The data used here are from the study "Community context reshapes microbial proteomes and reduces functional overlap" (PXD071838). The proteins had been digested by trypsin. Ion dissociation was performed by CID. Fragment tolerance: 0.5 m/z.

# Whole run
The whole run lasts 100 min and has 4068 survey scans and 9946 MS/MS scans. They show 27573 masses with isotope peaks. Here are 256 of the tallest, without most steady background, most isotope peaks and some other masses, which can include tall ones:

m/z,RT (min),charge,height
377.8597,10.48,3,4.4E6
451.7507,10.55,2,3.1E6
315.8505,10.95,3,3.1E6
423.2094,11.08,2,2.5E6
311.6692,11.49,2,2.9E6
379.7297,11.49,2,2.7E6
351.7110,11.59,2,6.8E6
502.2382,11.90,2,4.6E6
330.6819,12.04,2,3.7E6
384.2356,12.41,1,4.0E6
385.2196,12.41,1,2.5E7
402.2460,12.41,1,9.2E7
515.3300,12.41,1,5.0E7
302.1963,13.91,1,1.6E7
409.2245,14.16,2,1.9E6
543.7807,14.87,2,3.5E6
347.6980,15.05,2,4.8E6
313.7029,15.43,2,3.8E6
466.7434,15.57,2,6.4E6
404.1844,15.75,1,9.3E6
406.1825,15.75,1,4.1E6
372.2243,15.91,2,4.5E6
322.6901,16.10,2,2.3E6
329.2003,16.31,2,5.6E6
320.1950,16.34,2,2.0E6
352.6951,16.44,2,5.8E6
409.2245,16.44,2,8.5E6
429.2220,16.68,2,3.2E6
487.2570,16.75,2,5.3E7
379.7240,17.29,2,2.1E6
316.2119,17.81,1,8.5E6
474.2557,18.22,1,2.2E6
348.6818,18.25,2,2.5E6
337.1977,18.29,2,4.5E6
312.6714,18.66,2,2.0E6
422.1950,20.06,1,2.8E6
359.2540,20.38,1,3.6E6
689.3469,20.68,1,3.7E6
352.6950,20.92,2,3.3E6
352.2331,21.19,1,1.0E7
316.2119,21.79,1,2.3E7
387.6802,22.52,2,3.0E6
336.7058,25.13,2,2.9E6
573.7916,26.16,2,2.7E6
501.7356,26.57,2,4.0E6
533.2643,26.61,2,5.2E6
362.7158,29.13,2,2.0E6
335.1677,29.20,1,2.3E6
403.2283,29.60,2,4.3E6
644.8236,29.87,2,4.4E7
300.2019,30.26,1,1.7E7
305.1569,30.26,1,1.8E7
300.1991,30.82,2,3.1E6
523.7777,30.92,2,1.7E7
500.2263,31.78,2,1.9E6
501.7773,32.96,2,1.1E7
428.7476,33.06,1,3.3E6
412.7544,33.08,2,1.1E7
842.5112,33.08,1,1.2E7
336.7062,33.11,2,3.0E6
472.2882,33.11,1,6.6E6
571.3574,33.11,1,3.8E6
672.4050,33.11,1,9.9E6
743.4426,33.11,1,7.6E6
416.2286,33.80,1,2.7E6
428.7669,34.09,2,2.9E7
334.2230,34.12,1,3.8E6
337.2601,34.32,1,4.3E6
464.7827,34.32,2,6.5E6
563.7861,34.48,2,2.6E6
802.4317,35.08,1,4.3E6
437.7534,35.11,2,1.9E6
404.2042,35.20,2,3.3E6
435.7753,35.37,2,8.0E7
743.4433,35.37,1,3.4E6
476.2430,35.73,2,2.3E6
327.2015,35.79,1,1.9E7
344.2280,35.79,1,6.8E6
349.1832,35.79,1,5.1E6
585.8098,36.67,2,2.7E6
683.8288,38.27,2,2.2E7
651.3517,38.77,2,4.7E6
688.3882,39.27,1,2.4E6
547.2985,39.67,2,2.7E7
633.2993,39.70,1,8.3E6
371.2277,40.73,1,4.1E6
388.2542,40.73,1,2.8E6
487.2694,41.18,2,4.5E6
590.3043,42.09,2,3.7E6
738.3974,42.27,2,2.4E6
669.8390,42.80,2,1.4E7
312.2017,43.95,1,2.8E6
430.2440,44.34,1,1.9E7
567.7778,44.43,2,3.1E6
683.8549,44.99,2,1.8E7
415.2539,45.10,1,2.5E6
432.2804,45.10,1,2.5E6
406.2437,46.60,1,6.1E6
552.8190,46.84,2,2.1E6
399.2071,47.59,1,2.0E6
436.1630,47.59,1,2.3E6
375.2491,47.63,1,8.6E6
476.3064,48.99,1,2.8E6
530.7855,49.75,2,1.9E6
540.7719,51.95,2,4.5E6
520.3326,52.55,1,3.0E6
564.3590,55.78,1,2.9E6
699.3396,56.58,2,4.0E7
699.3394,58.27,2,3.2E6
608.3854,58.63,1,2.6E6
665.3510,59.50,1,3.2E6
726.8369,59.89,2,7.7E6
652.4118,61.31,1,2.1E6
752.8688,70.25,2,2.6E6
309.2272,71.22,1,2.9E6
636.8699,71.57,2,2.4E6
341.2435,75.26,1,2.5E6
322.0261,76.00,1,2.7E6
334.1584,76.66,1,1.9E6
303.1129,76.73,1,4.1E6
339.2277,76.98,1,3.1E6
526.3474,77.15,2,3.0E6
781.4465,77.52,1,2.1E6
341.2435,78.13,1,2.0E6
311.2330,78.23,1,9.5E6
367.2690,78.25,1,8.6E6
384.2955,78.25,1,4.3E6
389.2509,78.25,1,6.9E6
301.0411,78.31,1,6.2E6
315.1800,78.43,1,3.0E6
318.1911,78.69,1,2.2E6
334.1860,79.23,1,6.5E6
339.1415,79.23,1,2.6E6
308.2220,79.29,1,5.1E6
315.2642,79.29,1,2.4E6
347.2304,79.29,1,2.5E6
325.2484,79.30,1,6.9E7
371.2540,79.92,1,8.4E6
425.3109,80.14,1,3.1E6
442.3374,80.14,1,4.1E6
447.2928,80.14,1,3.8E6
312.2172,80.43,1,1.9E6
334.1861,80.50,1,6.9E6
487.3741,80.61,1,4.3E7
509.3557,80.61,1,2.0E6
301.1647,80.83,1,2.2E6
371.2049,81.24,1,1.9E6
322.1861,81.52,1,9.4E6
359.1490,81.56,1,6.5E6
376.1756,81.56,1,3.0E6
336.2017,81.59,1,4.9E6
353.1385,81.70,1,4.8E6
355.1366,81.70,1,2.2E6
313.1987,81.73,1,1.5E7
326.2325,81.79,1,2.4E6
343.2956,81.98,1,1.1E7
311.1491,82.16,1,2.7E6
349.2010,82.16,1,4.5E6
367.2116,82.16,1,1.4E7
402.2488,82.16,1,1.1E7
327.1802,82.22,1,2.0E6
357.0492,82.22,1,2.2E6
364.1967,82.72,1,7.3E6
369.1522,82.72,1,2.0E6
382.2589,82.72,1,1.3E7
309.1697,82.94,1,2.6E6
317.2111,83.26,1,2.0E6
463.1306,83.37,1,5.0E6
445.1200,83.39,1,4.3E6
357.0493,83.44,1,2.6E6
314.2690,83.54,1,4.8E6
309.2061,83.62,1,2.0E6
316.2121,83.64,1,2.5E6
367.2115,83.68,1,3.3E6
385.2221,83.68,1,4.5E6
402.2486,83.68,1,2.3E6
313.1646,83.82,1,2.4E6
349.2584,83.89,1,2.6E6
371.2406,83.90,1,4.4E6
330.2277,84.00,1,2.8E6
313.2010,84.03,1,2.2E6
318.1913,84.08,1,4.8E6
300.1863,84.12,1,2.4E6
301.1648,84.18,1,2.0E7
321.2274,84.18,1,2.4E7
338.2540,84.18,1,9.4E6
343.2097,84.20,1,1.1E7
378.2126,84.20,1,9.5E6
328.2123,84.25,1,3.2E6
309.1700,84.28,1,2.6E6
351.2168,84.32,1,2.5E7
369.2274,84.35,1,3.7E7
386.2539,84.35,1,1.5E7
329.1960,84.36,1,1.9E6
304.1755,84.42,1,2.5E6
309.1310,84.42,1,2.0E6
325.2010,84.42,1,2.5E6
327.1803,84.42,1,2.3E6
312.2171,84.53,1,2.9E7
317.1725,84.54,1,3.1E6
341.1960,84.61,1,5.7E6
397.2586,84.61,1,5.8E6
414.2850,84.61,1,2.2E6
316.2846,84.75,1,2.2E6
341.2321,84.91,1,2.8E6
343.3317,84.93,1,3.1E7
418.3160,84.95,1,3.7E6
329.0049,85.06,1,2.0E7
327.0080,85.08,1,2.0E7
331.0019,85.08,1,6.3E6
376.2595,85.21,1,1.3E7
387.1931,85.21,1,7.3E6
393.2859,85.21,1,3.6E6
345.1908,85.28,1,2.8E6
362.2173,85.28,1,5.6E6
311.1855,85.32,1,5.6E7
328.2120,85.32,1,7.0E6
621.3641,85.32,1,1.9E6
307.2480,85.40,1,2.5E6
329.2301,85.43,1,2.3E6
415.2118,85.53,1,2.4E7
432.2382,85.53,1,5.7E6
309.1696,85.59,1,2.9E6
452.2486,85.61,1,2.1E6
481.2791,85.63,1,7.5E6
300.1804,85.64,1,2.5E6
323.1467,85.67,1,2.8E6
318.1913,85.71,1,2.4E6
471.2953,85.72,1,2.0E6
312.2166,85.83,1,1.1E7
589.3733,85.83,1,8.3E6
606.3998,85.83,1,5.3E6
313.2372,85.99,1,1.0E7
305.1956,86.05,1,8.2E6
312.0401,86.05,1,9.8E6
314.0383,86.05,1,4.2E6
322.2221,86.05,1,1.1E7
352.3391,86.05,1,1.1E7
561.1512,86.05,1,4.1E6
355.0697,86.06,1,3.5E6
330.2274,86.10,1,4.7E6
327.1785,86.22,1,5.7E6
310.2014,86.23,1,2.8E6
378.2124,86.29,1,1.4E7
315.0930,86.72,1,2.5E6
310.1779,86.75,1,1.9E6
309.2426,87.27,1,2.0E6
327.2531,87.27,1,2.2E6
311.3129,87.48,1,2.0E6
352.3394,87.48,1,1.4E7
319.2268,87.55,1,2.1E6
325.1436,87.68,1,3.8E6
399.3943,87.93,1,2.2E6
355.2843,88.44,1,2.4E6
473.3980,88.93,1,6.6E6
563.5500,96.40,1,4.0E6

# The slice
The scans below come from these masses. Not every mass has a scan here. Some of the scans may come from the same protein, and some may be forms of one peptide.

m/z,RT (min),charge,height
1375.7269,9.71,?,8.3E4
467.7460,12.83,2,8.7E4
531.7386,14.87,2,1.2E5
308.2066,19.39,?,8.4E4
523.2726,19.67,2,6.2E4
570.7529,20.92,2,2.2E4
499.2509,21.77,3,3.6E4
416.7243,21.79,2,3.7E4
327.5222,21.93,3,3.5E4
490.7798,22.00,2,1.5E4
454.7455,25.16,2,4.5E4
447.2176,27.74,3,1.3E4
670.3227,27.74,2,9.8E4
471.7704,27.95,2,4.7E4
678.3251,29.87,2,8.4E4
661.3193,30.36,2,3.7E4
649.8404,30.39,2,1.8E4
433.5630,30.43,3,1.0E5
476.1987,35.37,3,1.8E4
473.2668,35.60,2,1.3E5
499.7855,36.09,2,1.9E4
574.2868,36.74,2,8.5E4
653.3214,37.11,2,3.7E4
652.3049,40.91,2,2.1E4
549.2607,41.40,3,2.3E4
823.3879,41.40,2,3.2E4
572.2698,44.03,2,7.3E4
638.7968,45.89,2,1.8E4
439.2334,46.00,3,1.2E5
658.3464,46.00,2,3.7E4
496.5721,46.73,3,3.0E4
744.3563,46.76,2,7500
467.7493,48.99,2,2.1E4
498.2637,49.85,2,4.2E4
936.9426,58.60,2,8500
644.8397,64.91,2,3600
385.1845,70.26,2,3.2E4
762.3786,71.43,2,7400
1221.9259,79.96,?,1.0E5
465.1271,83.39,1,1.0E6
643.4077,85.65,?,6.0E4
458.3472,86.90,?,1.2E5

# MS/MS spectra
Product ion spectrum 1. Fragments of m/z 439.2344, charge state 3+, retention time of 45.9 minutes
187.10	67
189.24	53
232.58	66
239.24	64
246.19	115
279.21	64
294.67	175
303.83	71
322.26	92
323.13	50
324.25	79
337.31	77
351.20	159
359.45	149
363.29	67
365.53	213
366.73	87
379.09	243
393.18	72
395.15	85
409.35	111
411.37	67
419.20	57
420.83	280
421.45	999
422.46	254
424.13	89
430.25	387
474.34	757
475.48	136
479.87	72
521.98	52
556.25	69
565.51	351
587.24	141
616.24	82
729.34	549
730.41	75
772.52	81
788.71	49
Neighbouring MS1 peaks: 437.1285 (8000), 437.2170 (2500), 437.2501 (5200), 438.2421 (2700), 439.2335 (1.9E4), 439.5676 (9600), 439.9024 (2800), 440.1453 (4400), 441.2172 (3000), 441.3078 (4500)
Peptide call: DADKGEIIDIAR
Certainty: 99%
Assignments:
246.19 → y2+
474.34 → y4+
587.24 → y5+
294.67 → y5++
351.20 → y6++
565.51 → y10++
187.10 → b2+
430.25 → b4+
616.24 → b6+
729.34 → b7+
365.53 → b7++
421.45 → b8++
475.48 → y4+ 13C
730.41 → b7+ 13C

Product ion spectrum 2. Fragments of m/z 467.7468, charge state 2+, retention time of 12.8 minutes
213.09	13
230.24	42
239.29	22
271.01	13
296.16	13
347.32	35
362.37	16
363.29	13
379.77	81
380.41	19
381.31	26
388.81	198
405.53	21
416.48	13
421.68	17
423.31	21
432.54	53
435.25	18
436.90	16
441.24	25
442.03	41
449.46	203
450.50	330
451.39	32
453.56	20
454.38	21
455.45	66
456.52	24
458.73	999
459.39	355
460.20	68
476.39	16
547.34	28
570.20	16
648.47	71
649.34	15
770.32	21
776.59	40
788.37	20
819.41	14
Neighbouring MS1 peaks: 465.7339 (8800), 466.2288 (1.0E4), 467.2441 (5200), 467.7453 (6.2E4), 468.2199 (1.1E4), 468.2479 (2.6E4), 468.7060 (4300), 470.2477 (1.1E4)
Peptide call: ASQTAESIK
Certainty: 99%
Assignments:
347.32 → y3+
547.34 → y5+
648.47 → y6+
776.59 → y7+
388.81 → y7++
432.54 → y8++
379.77 → y7-H2O++
441.24 → b5-H2O+
770.32 → b8-H2O+
458.73 → precursor-H2O++
649.34 → y6+ 13C

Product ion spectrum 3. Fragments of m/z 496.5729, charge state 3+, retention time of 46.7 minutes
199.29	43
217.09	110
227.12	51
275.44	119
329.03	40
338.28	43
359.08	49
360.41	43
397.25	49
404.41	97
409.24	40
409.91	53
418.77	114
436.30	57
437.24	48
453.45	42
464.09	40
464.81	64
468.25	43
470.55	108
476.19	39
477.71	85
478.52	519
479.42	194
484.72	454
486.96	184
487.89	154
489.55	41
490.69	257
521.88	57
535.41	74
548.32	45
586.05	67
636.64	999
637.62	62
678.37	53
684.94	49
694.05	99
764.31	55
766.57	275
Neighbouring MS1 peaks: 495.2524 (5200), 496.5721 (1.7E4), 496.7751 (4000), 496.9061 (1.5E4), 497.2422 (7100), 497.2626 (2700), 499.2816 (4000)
Peptide call: TDTTFDVNFGDKK
Certainty: 95%
Assignments:
275.44 → y2+
404.41 → y7++
535.41 → y9++
586.05 → y10++
636.64 → y11++
694.05 → y12++
217.09 → b2+
548.32 → b5-H2O+
490.69 → precursor-H2O+++

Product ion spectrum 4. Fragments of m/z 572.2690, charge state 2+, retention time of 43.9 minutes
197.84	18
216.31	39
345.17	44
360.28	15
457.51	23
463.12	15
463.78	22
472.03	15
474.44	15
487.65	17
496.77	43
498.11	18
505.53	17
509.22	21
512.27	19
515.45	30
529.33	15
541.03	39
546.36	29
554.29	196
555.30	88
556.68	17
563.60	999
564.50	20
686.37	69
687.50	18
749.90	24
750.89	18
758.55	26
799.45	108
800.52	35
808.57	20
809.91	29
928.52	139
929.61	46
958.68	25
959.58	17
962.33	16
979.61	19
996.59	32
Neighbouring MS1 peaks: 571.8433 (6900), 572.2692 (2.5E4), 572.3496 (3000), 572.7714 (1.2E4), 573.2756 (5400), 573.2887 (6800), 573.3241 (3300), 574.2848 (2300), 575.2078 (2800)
Peptide call: NTELNDFYK
Certainty: 98%
Assignments:
686.37 → y5+
799.45 → y6+
928.52 → y7+
515.45 → y8++
216.31 → b2+
345.17 → b3+
554.29 → b5-H2O+ or y4-H2O+
563.60 → precursor-H2O++
800.52 → y6+ 13C
929.61 → y7+ 13C

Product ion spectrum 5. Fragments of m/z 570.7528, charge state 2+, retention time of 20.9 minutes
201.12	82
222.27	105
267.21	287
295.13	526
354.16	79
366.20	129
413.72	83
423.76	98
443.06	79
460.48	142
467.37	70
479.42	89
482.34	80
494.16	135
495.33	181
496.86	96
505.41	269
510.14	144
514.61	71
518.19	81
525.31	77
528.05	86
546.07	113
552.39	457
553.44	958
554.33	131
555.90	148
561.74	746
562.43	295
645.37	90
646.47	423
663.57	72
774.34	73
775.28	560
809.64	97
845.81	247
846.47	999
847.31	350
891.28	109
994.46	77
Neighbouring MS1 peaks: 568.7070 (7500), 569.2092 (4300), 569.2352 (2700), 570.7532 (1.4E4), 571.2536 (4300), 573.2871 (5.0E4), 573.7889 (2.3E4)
Peptide call: unidentified

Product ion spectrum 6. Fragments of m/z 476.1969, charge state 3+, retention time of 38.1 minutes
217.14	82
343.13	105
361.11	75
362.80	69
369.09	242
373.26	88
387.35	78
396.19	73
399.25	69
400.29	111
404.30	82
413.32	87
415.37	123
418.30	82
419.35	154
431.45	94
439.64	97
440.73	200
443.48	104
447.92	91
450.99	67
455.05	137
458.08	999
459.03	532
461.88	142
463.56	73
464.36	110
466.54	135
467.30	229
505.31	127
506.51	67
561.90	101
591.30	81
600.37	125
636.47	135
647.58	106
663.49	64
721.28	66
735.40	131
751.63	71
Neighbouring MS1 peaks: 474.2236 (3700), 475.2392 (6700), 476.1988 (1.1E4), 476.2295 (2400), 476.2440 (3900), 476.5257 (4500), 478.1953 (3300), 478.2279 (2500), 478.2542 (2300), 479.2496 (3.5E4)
Peptide call: SSENSSDEEVSEK
Certainty: 80%
Assignments:
591.30 → y5+
461.88 → y8++
418.30 → y7++ or b4+
505.31 → y9++ or b5+

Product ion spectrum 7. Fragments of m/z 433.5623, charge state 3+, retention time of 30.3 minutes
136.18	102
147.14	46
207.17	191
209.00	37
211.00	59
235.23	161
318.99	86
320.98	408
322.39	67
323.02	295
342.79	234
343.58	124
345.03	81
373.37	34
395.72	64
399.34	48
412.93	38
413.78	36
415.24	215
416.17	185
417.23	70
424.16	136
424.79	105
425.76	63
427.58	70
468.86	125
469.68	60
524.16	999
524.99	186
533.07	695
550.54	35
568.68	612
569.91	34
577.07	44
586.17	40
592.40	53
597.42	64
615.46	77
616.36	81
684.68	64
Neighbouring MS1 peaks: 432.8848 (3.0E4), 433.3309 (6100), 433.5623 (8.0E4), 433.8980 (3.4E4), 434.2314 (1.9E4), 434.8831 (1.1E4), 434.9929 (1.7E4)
Peptide call: YAQDHPILVDK
Certainty: 99%
Assignments:
147.14 → y1+
684.68 → y6+
342.79 → y6++
468.86 → y8++
533.07 → y9++
568.68 → y10++
235.23 → b2+
615.46 → b5+
577.07 → b10++
524.16 → y9-H2O++
597.42 → b5-H2O+
207.17 → a2+
136.18 → Y immonium

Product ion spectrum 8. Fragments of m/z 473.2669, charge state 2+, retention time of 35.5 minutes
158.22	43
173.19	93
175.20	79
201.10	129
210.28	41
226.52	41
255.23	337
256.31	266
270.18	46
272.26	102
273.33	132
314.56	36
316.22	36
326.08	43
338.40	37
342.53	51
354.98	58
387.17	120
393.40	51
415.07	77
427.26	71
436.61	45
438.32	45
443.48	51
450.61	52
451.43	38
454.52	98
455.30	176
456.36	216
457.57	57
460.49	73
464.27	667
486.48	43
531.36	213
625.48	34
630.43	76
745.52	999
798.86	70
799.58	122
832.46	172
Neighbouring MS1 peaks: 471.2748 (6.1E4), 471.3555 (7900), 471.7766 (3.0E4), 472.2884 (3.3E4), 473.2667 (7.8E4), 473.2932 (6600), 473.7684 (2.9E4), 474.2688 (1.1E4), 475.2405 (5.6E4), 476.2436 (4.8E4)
Peptide call: LSDVAEAIK
Certainty: 99%
Assignments:
460.49 → y4+
531.36 → y5+
630.43 → y6+
745.52 → y7+
832.46 → y8+
201.10 → b2+
316.22 → b3+
415.07 → b4+
486.48 → b5+
799.58 → b8+
173.19 → a2+
387.17 → a4+
464.27 → precursor-H2O++

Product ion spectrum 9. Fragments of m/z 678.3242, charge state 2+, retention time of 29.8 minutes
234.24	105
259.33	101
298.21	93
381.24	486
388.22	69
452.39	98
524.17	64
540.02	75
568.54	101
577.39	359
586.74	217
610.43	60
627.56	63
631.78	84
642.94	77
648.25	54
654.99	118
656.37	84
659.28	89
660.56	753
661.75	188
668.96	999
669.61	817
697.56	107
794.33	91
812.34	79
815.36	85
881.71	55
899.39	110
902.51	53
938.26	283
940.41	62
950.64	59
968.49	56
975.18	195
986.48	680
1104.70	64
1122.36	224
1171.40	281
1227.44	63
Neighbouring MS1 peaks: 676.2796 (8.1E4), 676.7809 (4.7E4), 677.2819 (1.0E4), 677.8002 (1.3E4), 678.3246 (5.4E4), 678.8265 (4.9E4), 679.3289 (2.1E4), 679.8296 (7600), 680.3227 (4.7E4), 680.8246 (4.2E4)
Peptide call: ALGQSSDSSAAFSK
Certainty: 99%
Assignments:
234.24 → y2+
381.24 → y3+
452.39 → y4+
610.43 → y6+
697.56 → y7+
812.34 → y8+
899.39 → y9+
986.48 → y10+
1171.40 → y12+
586.74 → y12++
642.94 → y13++
659.28 → b7+
1122.36 → b12+
794.33 → y8-H2O+
968.49 → y10-H2O+
577.39 → y12-H2O++
815.36 → b9-H2O+
1104.70 → b12-H2O+
668.96 → precursor-H2O++

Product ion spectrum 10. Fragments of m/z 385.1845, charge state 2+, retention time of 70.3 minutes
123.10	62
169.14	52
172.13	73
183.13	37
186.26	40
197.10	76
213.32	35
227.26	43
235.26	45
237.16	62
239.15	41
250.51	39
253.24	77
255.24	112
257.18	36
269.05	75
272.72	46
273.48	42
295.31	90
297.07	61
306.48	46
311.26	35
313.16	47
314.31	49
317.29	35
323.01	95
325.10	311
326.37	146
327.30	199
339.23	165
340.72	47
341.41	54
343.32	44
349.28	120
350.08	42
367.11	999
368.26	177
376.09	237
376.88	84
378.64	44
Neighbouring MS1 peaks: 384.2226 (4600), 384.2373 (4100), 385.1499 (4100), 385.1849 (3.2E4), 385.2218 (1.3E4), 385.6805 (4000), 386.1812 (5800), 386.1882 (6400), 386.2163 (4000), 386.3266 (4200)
Peptide call: unknown

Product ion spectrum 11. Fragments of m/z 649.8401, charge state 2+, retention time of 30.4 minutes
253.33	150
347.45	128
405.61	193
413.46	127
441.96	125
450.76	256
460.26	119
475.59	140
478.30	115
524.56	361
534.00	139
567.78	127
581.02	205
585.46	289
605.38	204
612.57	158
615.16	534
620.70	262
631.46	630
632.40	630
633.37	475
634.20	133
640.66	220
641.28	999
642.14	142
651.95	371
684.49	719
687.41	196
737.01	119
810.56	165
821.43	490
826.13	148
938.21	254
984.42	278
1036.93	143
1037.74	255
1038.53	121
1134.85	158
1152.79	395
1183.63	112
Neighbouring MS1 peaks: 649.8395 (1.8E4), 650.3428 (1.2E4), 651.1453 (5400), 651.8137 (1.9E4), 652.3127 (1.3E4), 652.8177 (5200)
Peptide call: YAQDHPILVDK
Certainty: 99%
Assignments:
684.49 → y6+
821.43 → y7+
478.30 → b4+
615.16 → b5+
413.46 → b7++
1037.74 → b9+
1152.79 → b10+
460.26 → b4-H2O+
640.66 → precursor-H2O++

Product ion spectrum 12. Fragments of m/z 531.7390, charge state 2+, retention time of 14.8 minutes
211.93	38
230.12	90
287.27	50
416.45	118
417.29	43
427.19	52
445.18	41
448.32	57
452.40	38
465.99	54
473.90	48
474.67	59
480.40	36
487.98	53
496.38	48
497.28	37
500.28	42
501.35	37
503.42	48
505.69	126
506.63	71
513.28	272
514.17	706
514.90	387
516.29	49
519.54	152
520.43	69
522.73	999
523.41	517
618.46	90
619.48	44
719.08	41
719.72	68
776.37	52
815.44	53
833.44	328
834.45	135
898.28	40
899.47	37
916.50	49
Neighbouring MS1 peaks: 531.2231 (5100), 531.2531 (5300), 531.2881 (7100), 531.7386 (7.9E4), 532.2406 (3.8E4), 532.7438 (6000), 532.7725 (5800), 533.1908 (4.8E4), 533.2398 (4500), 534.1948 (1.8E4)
Peptide call: NDGGTDDQIK
Certainty: 99%
Assignments:
503.42 → y4+
618.46 → y5+
776.37 → y7+
833.44 → y8+
230.12 → b2+
287.27 → b3+
445.18 → b5+
916.50 → b9+
815.44 → y8-H2O+
427.19 → b5-H2O+
522.73 → precursor-H2O++
619.48 → y5+ 13C
834.45 → y8+ 13C

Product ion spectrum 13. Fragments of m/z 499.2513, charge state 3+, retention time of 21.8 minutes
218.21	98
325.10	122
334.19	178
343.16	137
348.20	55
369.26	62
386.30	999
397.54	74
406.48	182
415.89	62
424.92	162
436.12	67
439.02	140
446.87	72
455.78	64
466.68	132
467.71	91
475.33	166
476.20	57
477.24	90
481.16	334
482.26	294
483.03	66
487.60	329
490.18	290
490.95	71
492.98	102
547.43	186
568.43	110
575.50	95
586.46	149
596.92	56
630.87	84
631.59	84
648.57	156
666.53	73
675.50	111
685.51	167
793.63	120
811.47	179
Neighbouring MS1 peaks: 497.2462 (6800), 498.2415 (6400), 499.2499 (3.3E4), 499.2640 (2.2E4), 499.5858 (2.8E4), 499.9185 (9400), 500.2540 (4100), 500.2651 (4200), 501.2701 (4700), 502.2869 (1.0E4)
Peptide call: RAEGATVYTAEEAK
Certainty: 99%
Assignments:
218.21 → y2+
547.43 → y5+
648.57 → y6+
811.47 → y7+
406.48 → y7++
455.78 → y8++
586.46 → b6+
685.51 → b7+
424.92 → b8++
475.33 → b9++
575.50 → b11++
675.50 → b13++
446.87 → y8-H2O++
568.43 → b6-H2O+
415.89 → b8-H2O++
666.53 → b13-H2O++
386.30 → a4+

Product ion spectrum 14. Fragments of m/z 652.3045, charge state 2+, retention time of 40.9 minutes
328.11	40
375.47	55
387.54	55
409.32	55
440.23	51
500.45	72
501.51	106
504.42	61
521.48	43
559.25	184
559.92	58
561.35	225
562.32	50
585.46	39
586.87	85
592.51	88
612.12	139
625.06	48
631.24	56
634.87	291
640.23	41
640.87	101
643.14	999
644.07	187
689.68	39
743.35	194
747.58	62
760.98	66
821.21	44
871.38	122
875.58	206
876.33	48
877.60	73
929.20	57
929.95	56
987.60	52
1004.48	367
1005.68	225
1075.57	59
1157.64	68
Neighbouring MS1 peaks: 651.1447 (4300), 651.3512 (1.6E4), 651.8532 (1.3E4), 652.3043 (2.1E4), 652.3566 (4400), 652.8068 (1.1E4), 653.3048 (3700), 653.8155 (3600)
Peptide call: DAIEDAQGEVEK
Certainty: 99%
Assignments:
375.47 → y3+
504.42 → y4+
561.35 → y5+
875.58 → y8+
1004.48 → y9+
559.25 → y10++
743.35 → b7+
1157.64 → b11+
987.60 → y9-NH3+
643.14 → precursor-H2O++
562.32 → y5+ 13C
1005.68 → y9+ 13C

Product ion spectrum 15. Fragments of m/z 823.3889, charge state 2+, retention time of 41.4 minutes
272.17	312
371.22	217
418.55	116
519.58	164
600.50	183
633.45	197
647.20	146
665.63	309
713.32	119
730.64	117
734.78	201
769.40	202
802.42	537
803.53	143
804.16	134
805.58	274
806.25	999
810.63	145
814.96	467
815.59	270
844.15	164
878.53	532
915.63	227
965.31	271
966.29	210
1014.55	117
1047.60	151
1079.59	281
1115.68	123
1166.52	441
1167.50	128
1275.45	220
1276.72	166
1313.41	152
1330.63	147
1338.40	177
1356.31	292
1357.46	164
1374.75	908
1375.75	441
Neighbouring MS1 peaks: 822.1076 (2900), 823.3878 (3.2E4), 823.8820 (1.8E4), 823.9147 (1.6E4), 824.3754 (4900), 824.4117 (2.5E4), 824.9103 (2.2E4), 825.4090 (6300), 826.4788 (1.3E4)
Peptide call: EDNTAAEISDQTVPR
Certainty: 90%
Assignments:
272.17 → y2+
371.22 → y3+
600.50 → y5+
802.42 → y7+
915.63 → y8+
1115.68 → y10+
844.15 → b8+
1275.45 → b12+
1374.75 → b13+
713.32 → b7-H2O+
803.53 → y7+ 13C
1375.75 → b13+ 13C

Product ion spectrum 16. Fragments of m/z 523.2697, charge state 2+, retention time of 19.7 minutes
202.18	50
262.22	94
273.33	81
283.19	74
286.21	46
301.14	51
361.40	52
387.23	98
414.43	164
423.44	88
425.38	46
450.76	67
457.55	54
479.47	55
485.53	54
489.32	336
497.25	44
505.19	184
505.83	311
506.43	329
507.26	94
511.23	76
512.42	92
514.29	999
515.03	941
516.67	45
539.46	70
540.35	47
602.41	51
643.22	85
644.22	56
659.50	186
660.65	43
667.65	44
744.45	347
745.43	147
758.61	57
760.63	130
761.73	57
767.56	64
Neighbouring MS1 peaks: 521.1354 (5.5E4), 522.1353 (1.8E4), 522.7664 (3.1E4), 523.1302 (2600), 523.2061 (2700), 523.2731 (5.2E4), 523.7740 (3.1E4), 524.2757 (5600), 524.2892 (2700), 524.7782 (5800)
Peptide call: NGNTGIQVSR
Certainty: 90%
Assignments:
262.22 → y2+
361.40 → y3+
489.32 → y4+
602.41 → y5+
659.50 → y6+
760.63 → y7+
286.21 → b3+
387.23 → b4+
539.46 → b6-H2O+
767.56 → b8-NH3+
514.29 → precursor-H2O++
660.65 → y6+ 13C
761.73 → y7+ 13C

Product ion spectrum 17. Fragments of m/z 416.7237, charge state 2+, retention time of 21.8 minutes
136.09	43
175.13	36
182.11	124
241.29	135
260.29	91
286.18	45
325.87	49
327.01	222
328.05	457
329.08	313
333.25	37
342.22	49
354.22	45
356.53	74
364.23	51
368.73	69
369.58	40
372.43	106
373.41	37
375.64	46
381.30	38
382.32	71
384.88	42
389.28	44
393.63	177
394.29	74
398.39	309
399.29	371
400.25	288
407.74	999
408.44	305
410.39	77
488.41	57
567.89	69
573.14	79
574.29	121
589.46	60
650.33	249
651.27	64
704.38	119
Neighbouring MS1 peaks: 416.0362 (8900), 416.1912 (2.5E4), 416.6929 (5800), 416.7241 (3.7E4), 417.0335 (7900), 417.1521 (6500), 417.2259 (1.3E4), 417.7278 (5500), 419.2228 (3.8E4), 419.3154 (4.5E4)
Peptide call: AGDTVEIK
Certainty: 95%
Assignments:
260.29 → y2+
389.28 → y3+
488.41 → y4+
589.46 → y5+
704.38 → y6+
381.30 → y7++
573.14 → b6+
327.01 → b4-H2O+
372.43 → y7-H2O++ or y3-NH3+
407.74 → precursor-H2O++

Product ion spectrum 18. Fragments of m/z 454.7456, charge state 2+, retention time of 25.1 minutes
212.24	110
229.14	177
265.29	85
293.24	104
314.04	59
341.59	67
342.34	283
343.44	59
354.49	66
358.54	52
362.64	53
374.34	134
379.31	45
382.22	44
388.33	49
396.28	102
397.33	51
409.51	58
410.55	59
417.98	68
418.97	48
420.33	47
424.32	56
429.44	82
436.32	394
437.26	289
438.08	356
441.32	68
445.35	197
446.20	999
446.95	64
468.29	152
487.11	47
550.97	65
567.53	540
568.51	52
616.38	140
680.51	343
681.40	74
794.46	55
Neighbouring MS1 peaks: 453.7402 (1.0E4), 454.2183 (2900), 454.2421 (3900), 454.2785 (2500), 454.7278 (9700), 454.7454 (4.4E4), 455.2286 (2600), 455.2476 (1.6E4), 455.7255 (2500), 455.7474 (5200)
Peptide call: NNIVASYK
Certainty: 99%
Assignments:
397.33 → y3+
468.29 → y4+
567.53 → y5+
680.51 → y6+
794.46 → y7+
229.14 → b2+
342.34 → b3+
441.32 → b4+
293.24 → y2-NH3+
379.31 → y3-H2O+
212.24 → b2-NH3+
424.32 → b4-NH3+
446.20 → precursor-H2O++
568.51 → y5+ 13C
681.40 → y6+ 13C

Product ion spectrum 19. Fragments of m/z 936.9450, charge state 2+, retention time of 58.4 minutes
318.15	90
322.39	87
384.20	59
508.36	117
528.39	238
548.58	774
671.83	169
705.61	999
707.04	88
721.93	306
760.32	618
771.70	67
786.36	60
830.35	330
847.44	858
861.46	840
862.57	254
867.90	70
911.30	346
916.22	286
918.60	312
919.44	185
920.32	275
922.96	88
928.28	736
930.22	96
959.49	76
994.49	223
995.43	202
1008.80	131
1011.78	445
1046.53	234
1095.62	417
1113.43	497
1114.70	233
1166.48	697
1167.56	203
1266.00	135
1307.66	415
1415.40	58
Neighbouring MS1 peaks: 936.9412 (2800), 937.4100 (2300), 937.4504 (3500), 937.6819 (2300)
Peptide call: AGTNTYVGTFTPDPEFR
Certainty: 90%
Assignments:
322.39 → y2+
760.32 → y6+
861.46 → y7+
1166.48 → y10+
707.04 → b7+
1113.43 → b11+
847.44 → b9-H2O+
994.49 → b10-H2O+
928.28 → precursor-H2O++
862.57 → y7+ 13C
1167.56 → y10+ 13C

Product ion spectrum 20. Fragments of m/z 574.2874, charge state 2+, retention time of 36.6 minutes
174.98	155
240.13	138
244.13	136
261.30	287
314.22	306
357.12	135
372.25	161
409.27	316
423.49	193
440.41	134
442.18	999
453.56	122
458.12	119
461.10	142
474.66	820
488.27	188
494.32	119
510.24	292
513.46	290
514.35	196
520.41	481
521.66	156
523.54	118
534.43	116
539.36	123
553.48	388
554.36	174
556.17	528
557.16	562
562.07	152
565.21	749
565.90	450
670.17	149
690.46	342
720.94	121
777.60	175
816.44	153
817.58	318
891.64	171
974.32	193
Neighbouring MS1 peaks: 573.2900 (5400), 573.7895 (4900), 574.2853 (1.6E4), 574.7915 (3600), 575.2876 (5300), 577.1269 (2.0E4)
Peptide call: GAEISLGPEM(+15.99)K
Certainty: 98%
Assignments:
423.49 → y3+
520.41 → y4+
690.46 → y6+
777.60 → y7+
240.13 → b3-H2O+
440.41 → b5-H2O+
553.48 → b6-H2O+
565.21 → precursor-H2O++
554.36 → b6-H2O+ 13C

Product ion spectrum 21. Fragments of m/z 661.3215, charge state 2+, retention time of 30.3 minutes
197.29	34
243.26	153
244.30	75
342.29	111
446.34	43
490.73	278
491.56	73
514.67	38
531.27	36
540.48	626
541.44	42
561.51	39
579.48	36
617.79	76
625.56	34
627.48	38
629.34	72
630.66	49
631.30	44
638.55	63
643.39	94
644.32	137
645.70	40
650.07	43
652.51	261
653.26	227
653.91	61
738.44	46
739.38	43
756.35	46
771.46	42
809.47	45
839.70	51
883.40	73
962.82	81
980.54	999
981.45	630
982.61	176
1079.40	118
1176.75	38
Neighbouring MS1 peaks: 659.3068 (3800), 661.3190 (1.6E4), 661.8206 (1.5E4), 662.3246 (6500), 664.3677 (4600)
Peptide call: IEVPTSEANM(+15.99)SK
Certainty: 99%
Assignments:
883.40 → y8+
980.54 → y9+
490.73 → y9++
1079.40 → y10+
243.26 → b2+
342.29 → b3+
627.48 → b6+
756.35 → b7+
738.44 → b7-H2O+
809.47 → b8-H2O+
540.48 → b5+ or y10++
652.51 → precursor-H2O++
981.45 → y9+ 13C

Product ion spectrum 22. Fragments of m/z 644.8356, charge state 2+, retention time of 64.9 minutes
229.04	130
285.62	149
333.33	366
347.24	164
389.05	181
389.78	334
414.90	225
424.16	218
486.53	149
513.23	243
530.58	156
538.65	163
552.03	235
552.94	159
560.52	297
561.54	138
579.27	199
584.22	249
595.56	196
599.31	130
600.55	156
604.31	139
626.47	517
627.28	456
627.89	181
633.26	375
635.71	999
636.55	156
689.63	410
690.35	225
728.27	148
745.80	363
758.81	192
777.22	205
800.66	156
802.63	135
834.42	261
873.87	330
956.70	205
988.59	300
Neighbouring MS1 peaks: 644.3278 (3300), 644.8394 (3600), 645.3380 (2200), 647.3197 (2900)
Peptide call: DLADALENGTIR as its M+1 isotope
Certainty: 99%
Assignments:
560.52 → y5+
689.63 → y6+
802.63 → y7+
873.87 → y8+
988.59 → y9+
530.58 → y10++
229.04 → b2+
486.53 → b5+
599.31 → b6+
635.71 → precursor-H2O++
561.54 → y5+ 13C

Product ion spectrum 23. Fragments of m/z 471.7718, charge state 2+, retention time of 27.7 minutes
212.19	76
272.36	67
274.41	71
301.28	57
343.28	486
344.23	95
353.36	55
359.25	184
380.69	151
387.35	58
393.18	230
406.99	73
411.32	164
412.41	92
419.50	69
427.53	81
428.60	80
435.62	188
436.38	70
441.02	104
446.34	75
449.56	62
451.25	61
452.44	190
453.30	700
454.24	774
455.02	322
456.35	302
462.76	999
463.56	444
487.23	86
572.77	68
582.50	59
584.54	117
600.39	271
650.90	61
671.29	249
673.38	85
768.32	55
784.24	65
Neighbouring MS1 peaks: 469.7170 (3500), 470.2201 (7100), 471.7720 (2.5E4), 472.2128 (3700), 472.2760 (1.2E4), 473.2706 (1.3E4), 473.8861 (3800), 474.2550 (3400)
Peptide call: GTISQLPAR
Certainty: 99%
Assignments:
343.28 → y3+
456.35 → y4+
584.54 → y5+
671.29 → y6+
359.25 → b4+
487.23 → b5+
600.39 → b6+
582.50 → b6-H2O+
462.76 → precursor-H2O++

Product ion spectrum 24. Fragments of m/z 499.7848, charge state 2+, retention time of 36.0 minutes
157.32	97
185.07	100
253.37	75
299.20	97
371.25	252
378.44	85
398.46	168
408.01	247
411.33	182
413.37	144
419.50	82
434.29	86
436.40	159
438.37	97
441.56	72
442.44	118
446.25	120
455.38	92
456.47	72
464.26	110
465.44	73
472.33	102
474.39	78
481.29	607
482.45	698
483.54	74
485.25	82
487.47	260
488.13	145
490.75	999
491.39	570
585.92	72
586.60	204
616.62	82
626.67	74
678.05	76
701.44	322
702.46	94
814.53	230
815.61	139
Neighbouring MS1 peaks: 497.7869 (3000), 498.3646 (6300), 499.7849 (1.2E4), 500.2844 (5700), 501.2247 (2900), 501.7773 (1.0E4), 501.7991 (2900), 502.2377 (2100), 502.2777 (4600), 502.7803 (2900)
Peptide call: LAIDGGTPVR
Certainty: 99%
Assignments:
371.25 → y3+
472.33 → y4+
586.60 → y6+
701.44 → y7+
814.53 → y8+
408.01 → y8++
185.07 → b2+
413.37 → b4+
455.38 → y4-NH3+
157.32 → a2+ or y1-H2O+
490.75 → precursor-H2O++
702.46 → y7+ 13C
815.61 → y8+ 13C

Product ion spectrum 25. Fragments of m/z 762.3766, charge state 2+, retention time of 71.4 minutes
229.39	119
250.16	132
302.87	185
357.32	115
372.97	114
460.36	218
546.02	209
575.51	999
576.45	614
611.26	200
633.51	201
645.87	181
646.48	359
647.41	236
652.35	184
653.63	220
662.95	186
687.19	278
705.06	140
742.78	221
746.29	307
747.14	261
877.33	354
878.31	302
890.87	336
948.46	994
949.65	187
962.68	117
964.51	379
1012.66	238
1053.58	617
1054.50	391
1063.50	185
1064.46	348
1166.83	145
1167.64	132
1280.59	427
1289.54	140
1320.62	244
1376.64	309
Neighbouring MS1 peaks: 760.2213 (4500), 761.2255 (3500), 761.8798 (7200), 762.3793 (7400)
Peptide call: DQLIYMIADPESK as its M+1 isotope
Certainty: 99%
Assignments:
460.36 → y4+
575.51 → y5+
646.48 → y6+
890.87 → y8+
1053.58 → y9+
1166.83 → y10+
357.32 → b3+
633.51 → b5+
877.33 → b7+
948.46 → b8+
1063.50 → b9+
1289.54 → b11+
1376.64 → b12+
949.65 → b8+ 13C
1054.50 → y9+ 13C
1167.64 → y10+ 13C

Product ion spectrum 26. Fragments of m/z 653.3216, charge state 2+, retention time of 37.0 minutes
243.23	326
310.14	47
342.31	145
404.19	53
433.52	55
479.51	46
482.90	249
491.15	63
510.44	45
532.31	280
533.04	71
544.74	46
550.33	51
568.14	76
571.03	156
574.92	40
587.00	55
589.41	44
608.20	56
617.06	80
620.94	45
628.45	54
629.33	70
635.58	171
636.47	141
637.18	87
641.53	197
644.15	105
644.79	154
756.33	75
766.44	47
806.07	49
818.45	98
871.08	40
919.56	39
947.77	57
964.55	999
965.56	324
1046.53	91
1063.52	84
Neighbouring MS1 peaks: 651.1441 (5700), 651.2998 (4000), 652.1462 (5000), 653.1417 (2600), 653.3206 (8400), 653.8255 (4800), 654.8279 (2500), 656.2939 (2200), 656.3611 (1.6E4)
Relative to scan 21, this peptide measures about 16.00 Da lighter. The peaks in common include that scan's b2+, b3+ and b7+. Shifted by that mass, divided by the ion's charge: that scan's y9+ to 964.55, y9++ to 482.90, y10+ to 1063.52.
Peptide call: IEVPTSEANMSK
Certainty: 90%
Assignments:
550.33 → y5+
766.44 → y7+
964.55 → y9+
482.90 → y9++
1063.52 → y10+
243.23 → b2+
342.31 → b3+
756.33 → b7+
1046.53 → y10-NH3+
532.31 → y5-H2O+ or y10++
644.15 → precursor-H2O++
965.56 → y9+ 13C

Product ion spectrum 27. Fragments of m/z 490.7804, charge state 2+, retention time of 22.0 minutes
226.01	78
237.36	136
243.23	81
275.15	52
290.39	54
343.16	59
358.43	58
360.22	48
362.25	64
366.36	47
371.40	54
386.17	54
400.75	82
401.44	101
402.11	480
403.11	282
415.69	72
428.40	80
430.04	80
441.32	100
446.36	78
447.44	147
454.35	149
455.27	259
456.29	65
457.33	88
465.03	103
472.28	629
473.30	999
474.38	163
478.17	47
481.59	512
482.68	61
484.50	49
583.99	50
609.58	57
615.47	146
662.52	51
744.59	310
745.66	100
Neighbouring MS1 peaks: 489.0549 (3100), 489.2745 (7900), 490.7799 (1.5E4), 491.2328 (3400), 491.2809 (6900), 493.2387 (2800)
Peptide call: VHEVLVER
Certainty: 98%
Assignments:
615.47 → y5+
744.59 → y6+
441.32 → y7++
237.36 → b2+
366.36 → b3+
386.17 → y3-NH3+
447.44 → b4-H2O+
481.59 → precursor-H2O++
745.66 → y6+ 13C

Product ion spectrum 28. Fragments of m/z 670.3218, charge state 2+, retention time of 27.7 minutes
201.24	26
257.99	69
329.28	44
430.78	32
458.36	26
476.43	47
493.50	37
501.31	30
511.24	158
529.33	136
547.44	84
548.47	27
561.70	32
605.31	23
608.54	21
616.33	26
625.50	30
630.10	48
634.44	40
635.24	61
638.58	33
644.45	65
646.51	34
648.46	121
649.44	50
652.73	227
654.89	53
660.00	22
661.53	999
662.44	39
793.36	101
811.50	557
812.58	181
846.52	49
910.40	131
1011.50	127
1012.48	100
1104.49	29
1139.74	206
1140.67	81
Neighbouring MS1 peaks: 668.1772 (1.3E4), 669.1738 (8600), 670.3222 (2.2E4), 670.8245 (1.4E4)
Against scan 13, the neutral mass is about 156.10 Da lighter. Recurring here: scan 13's y5+, y6+ and y7+. Shifted by that mass: scan 13's b7+ to 529.33 (b6+ here).
Peptide call: AEGATVYTAEEAK
Certainty: 99%
Assignments:
476.43 → y4+
547.44 → y5+
648.46 → y6+
811.50 → y7+
910.40 → y8+
1011.50 → y9+
1139.74 → y11+
529.33 → b6+
793.36 → b8+
458.36 → y4-H2O+
511.24 → b6-H2O+
846.52 → b9-H2O+
1104.49 → b11-H2O+
501.31 → a6+
661.53 → precursor-H2O++
548.47 → y5+ 13C
649.44 → y6+ 13C
812.58 → y7+ 13C
1012.48 → y9+ 13C
1140.67 → y11+ 13C

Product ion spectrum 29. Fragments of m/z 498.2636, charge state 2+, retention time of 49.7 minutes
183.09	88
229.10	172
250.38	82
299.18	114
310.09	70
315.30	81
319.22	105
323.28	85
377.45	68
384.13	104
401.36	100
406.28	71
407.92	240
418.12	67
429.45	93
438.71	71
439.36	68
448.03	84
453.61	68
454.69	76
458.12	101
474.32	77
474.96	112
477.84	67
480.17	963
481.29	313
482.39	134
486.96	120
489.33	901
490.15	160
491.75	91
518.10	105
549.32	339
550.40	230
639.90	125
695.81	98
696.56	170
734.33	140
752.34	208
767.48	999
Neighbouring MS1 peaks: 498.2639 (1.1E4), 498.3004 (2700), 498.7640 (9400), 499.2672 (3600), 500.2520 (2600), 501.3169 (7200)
Peptide call: LDAFAYAPK
Certainty: 99%
Assignments:
315.30 → y3+
549.32 → y5+
767.48 → y7+
384.13 → y7++
229.10 → b2+
752.34 → b7+
734.33 → b7-H2O+
489.33 → precursor-H2O++

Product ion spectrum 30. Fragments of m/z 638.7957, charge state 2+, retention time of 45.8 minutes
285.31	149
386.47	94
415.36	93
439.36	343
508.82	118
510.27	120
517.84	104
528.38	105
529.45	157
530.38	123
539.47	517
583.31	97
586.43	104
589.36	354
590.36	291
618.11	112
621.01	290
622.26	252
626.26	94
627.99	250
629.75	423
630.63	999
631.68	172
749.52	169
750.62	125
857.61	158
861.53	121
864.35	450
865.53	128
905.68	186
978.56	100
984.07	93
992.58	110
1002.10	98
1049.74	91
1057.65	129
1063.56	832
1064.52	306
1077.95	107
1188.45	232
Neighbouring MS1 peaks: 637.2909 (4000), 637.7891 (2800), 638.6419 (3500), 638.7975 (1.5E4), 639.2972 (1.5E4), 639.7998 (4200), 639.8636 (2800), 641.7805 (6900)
Peptide call: VNAQDYFYEK
Certainty: 99%
Assignments:
439.36 → y3+
586.43 → y4+
749.52 → y5+
864.35 → y6+
992.58 → y7+
1063.56 → y8+
589.36 → y9++
285.31 → b3+
528.38 → b5+
510.27 → b5-H2O+
629.75 → precursor-H2O++
865.53 → y6+ 13C
1064.52 → y8+ 13C

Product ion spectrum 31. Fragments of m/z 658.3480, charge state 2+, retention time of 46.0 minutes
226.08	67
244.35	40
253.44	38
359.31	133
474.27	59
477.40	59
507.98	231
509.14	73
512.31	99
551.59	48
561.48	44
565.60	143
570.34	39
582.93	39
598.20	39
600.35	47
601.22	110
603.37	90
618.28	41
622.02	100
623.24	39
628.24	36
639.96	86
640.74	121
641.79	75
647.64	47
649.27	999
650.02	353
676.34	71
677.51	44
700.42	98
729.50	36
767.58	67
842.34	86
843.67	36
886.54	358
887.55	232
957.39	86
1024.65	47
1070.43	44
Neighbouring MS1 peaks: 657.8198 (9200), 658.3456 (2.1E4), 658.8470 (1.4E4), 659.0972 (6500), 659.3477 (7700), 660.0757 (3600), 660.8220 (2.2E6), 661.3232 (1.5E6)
Same neutral mass as scan 1, in a different charge state and at about the same time. The peaks in common include that scan's b7+, y4+ and y10++.
Peptide call: DADKGEIIDIAR
Certainty: 99%
Assignments:
359.31 → y3+
474.27 → y4+
700.42 → y6+
886.54 → y8+
507.98 → y9++
565.60 → y10++
601.22 → y11++
729.50 → b7+
842.34 → b8+
957.39 → b9+
1070.43 → b10+
570.34 → y5-NH3+
598.20 → b6-H2O+
649.27 → precursor-H2O++
887.55 → y8+ 13C

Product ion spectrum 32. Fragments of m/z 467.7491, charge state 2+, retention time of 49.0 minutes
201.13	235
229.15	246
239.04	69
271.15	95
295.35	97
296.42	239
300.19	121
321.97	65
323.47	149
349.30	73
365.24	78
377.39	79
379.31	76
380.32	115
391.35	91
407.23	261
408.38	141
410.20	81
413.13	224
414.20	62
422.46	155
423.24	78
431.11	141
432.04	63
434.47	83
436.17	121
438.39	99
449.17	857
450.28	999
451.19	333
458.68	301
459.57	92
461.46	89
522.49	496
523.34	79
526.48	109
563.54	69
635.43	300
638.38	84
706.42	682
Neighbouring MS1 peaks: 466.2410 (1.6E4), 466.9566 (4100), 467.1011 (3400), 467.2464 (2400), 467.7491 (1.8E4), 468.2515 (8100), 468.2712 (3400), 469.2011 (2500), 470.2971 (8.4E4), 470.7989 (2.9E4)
Peptide call: DLALIM(+15.99)DK
Certainty: 98%
Assignments:
522.49 → y4+
635.43 → y5+
706.42 → y6+
410.20 → y7++
229.15 → b2+
300.19 → b3+
413.13 → b4+
526.48 → b5+
201.13 → a2+
458.68 → precursor-H2O++
414.20 → b4+ 13C
523.34 → y4+ 13C

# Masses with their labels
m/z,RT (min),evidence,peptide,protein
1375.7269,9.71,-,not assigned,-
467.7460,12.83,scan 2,ASQTAESIK,DUF4342 domain-containing protein (A0A1M5TXR4)
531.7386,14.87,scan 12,NDGGTDDQIK,Putative cell wall binding repeat-containing protein (A0A1M6G673)
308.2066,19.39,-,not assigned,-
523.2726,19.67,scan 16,NGNTGIQVSR,Putative cell wall binding repeat-containing protein (A0A1M6G673)
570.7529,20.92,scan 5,not assigned,-
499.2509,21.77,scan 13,RAEGATVYTAEEAK,carB
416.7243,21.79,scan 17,AGDTVEIK,rpsD
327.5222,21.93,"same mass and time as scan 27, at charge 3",VHEVLVER,carB
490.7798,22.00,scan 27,VHEVLVER,carB
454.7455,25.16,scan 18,NNIVASYK,carB
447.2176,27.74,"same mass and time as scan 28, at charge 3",AEGATVYTAEEAK,carB
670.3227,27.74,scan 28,AEGATVYTAEEAK,carB
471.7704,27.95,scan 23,GTISQLPAR,rpsD
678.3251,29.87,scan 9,ALGQSSDSSAAFSK,pheT
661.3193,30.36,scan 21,IEVPTSEANM(+15.99)SK,Putative cell wall binding repeat-containing protein (A0A1M6G673)
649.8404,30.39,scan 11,YAQDHPILVDK,carB
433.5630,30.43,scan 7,YAQDHPILVDK,carB
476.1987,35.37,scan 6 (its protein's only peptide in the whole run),SSENSSDEEVSEK (uncertain),"Uncharacterized protein (A0A1M5ZW32), if the peptide is right (rests on one peptide)"
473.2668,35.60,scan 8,LSDVAEAIK,Cobalamin synthesis protein cobW C-terminal domain-containing protein (A0A1M5SXG7)
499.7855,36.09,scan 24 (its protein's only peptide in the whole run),LAIDGGTPVR,"UDP-4-amino-4,6-dideoxy-N-acetyl-beta-L-altrosamine transaminase (A0A1M6A589) (rests on one peptide)"
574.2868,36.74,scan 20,GAEISLGPEM(+15.99)K,carB
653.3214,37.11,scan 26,IEVPTSEANMSK,Putative cell wall binding repeat-containing protein (A0A1M6G673)
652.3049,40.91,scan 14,DAIEDAQGEVEK,Uncharacterized protein (A0A1M5X4R9)
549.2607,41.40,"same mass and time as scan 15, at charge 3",EDNTAAEISDQTVPR,Uncharacterized protein (A0A1M5X4R9)
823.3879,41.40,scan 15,EDNTAAEISDQTVPR,Uncharacterized protein (A0A1M5X4R9)
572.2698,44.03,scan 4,NTELNDFYK,"Alpha-1,4 glucan phosphorylase (A0A1M6D8T3)"
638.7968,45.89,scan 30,VNAQDYFYEK,guaA
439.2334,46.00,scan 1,DADKGEIIDIAR,carB
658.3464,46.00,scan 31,DADKGEIIDIAR,carB
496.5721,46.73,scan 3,TDTTFDVNFGDKK,"Alpha-1,4 glucan phosphorylase (A0A1M6D8T3)"
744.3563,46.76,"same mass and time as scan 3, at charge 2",TDTTFDVNFGDKK,"Alpha-1,4 glucan phosphorylase (A0A1M6D8T3)"
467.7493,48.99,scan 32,DLALIM(+15.99)DK,pheT
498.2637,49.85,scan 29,LDAFAYAPK,Sucrose phosphorylase (A0A1M5Z0U6)
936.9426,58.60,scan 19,AGTNTYVGTFTPDPEFR,Putative cell wall binding repeat-containing protein (A0A1M6G673)
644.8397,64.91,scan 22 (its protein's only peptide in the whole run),DLADALENGTIR as its M+1 isotope,Glycerate dehydrogenase (A0A1M5X405) (rests on one peptide)
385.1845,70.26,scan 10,not assigned,-
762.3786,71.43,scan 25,DQLIYMIADPESK as its M+1 isotope,Putative cell wall binding repeat-containing protein (A0A1M6G673)
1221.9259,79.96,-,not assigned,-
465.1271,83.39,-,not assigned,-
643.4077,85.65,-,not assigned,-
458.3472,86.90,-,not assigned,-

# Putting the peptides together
- Scans 1, 7, 11, 13, 18, 20, 27, 28 and 31: 7 peptides of Carbamoyl phosphate synthase large chain (carB, A0A1M6BF67, Butyrivibrio fibrisolvens). These scans cover residues 201-208, 515-522, 688-701, 743-753, 902-912 and 951-962 of its 1072 residues.
- Scans 3 and 4: 2 peptides of Alpha-1,4 glucan phosphorylase (SAMN02745229_03472, A0A1M6D8T3, Butyrivibrio fibrisolvens). These scans cover residues 172-184 and 403-411 of its 770 residues.
- Scans 9 and 32: 2 peptides of Phenylalanine--tRNA ligase beta subunit (pheT, A0A1M5ZK44, Butyrivibrio fibrisolvens). These scans cover residues 365-378 and 721-728 of its 806 residues.
- Scans 12, 16, 19, 21, 25 and 26: 5 peptides of Putative cell wall binding repeat-containing protein (SAMN02745229_04032, A0A1M6G673, Butyrivibrio fibrisolvens). These scans cover residues 1380-1396, 1482-1494, 1549-1558, 1732-1741 and 1837-1848 of its 2089 residues.
- Scans 14 and 15: 2 peptides of Uncharacterized protein (SAMN02745229_01291, A0A1M5X4R9, Butyrivibrio fibrisolvens). These scans cover residues 519-530 and 781-795 of its 853 residues.
- Scans 17 and 23: 2 peptides of Small ribosomal subunit protein uS4 (rpsD, A0A1M5ZSR2, Butyrivibrio fibrisolvens). These scans cover residues 130-137 and 171-179 of its 197 residues.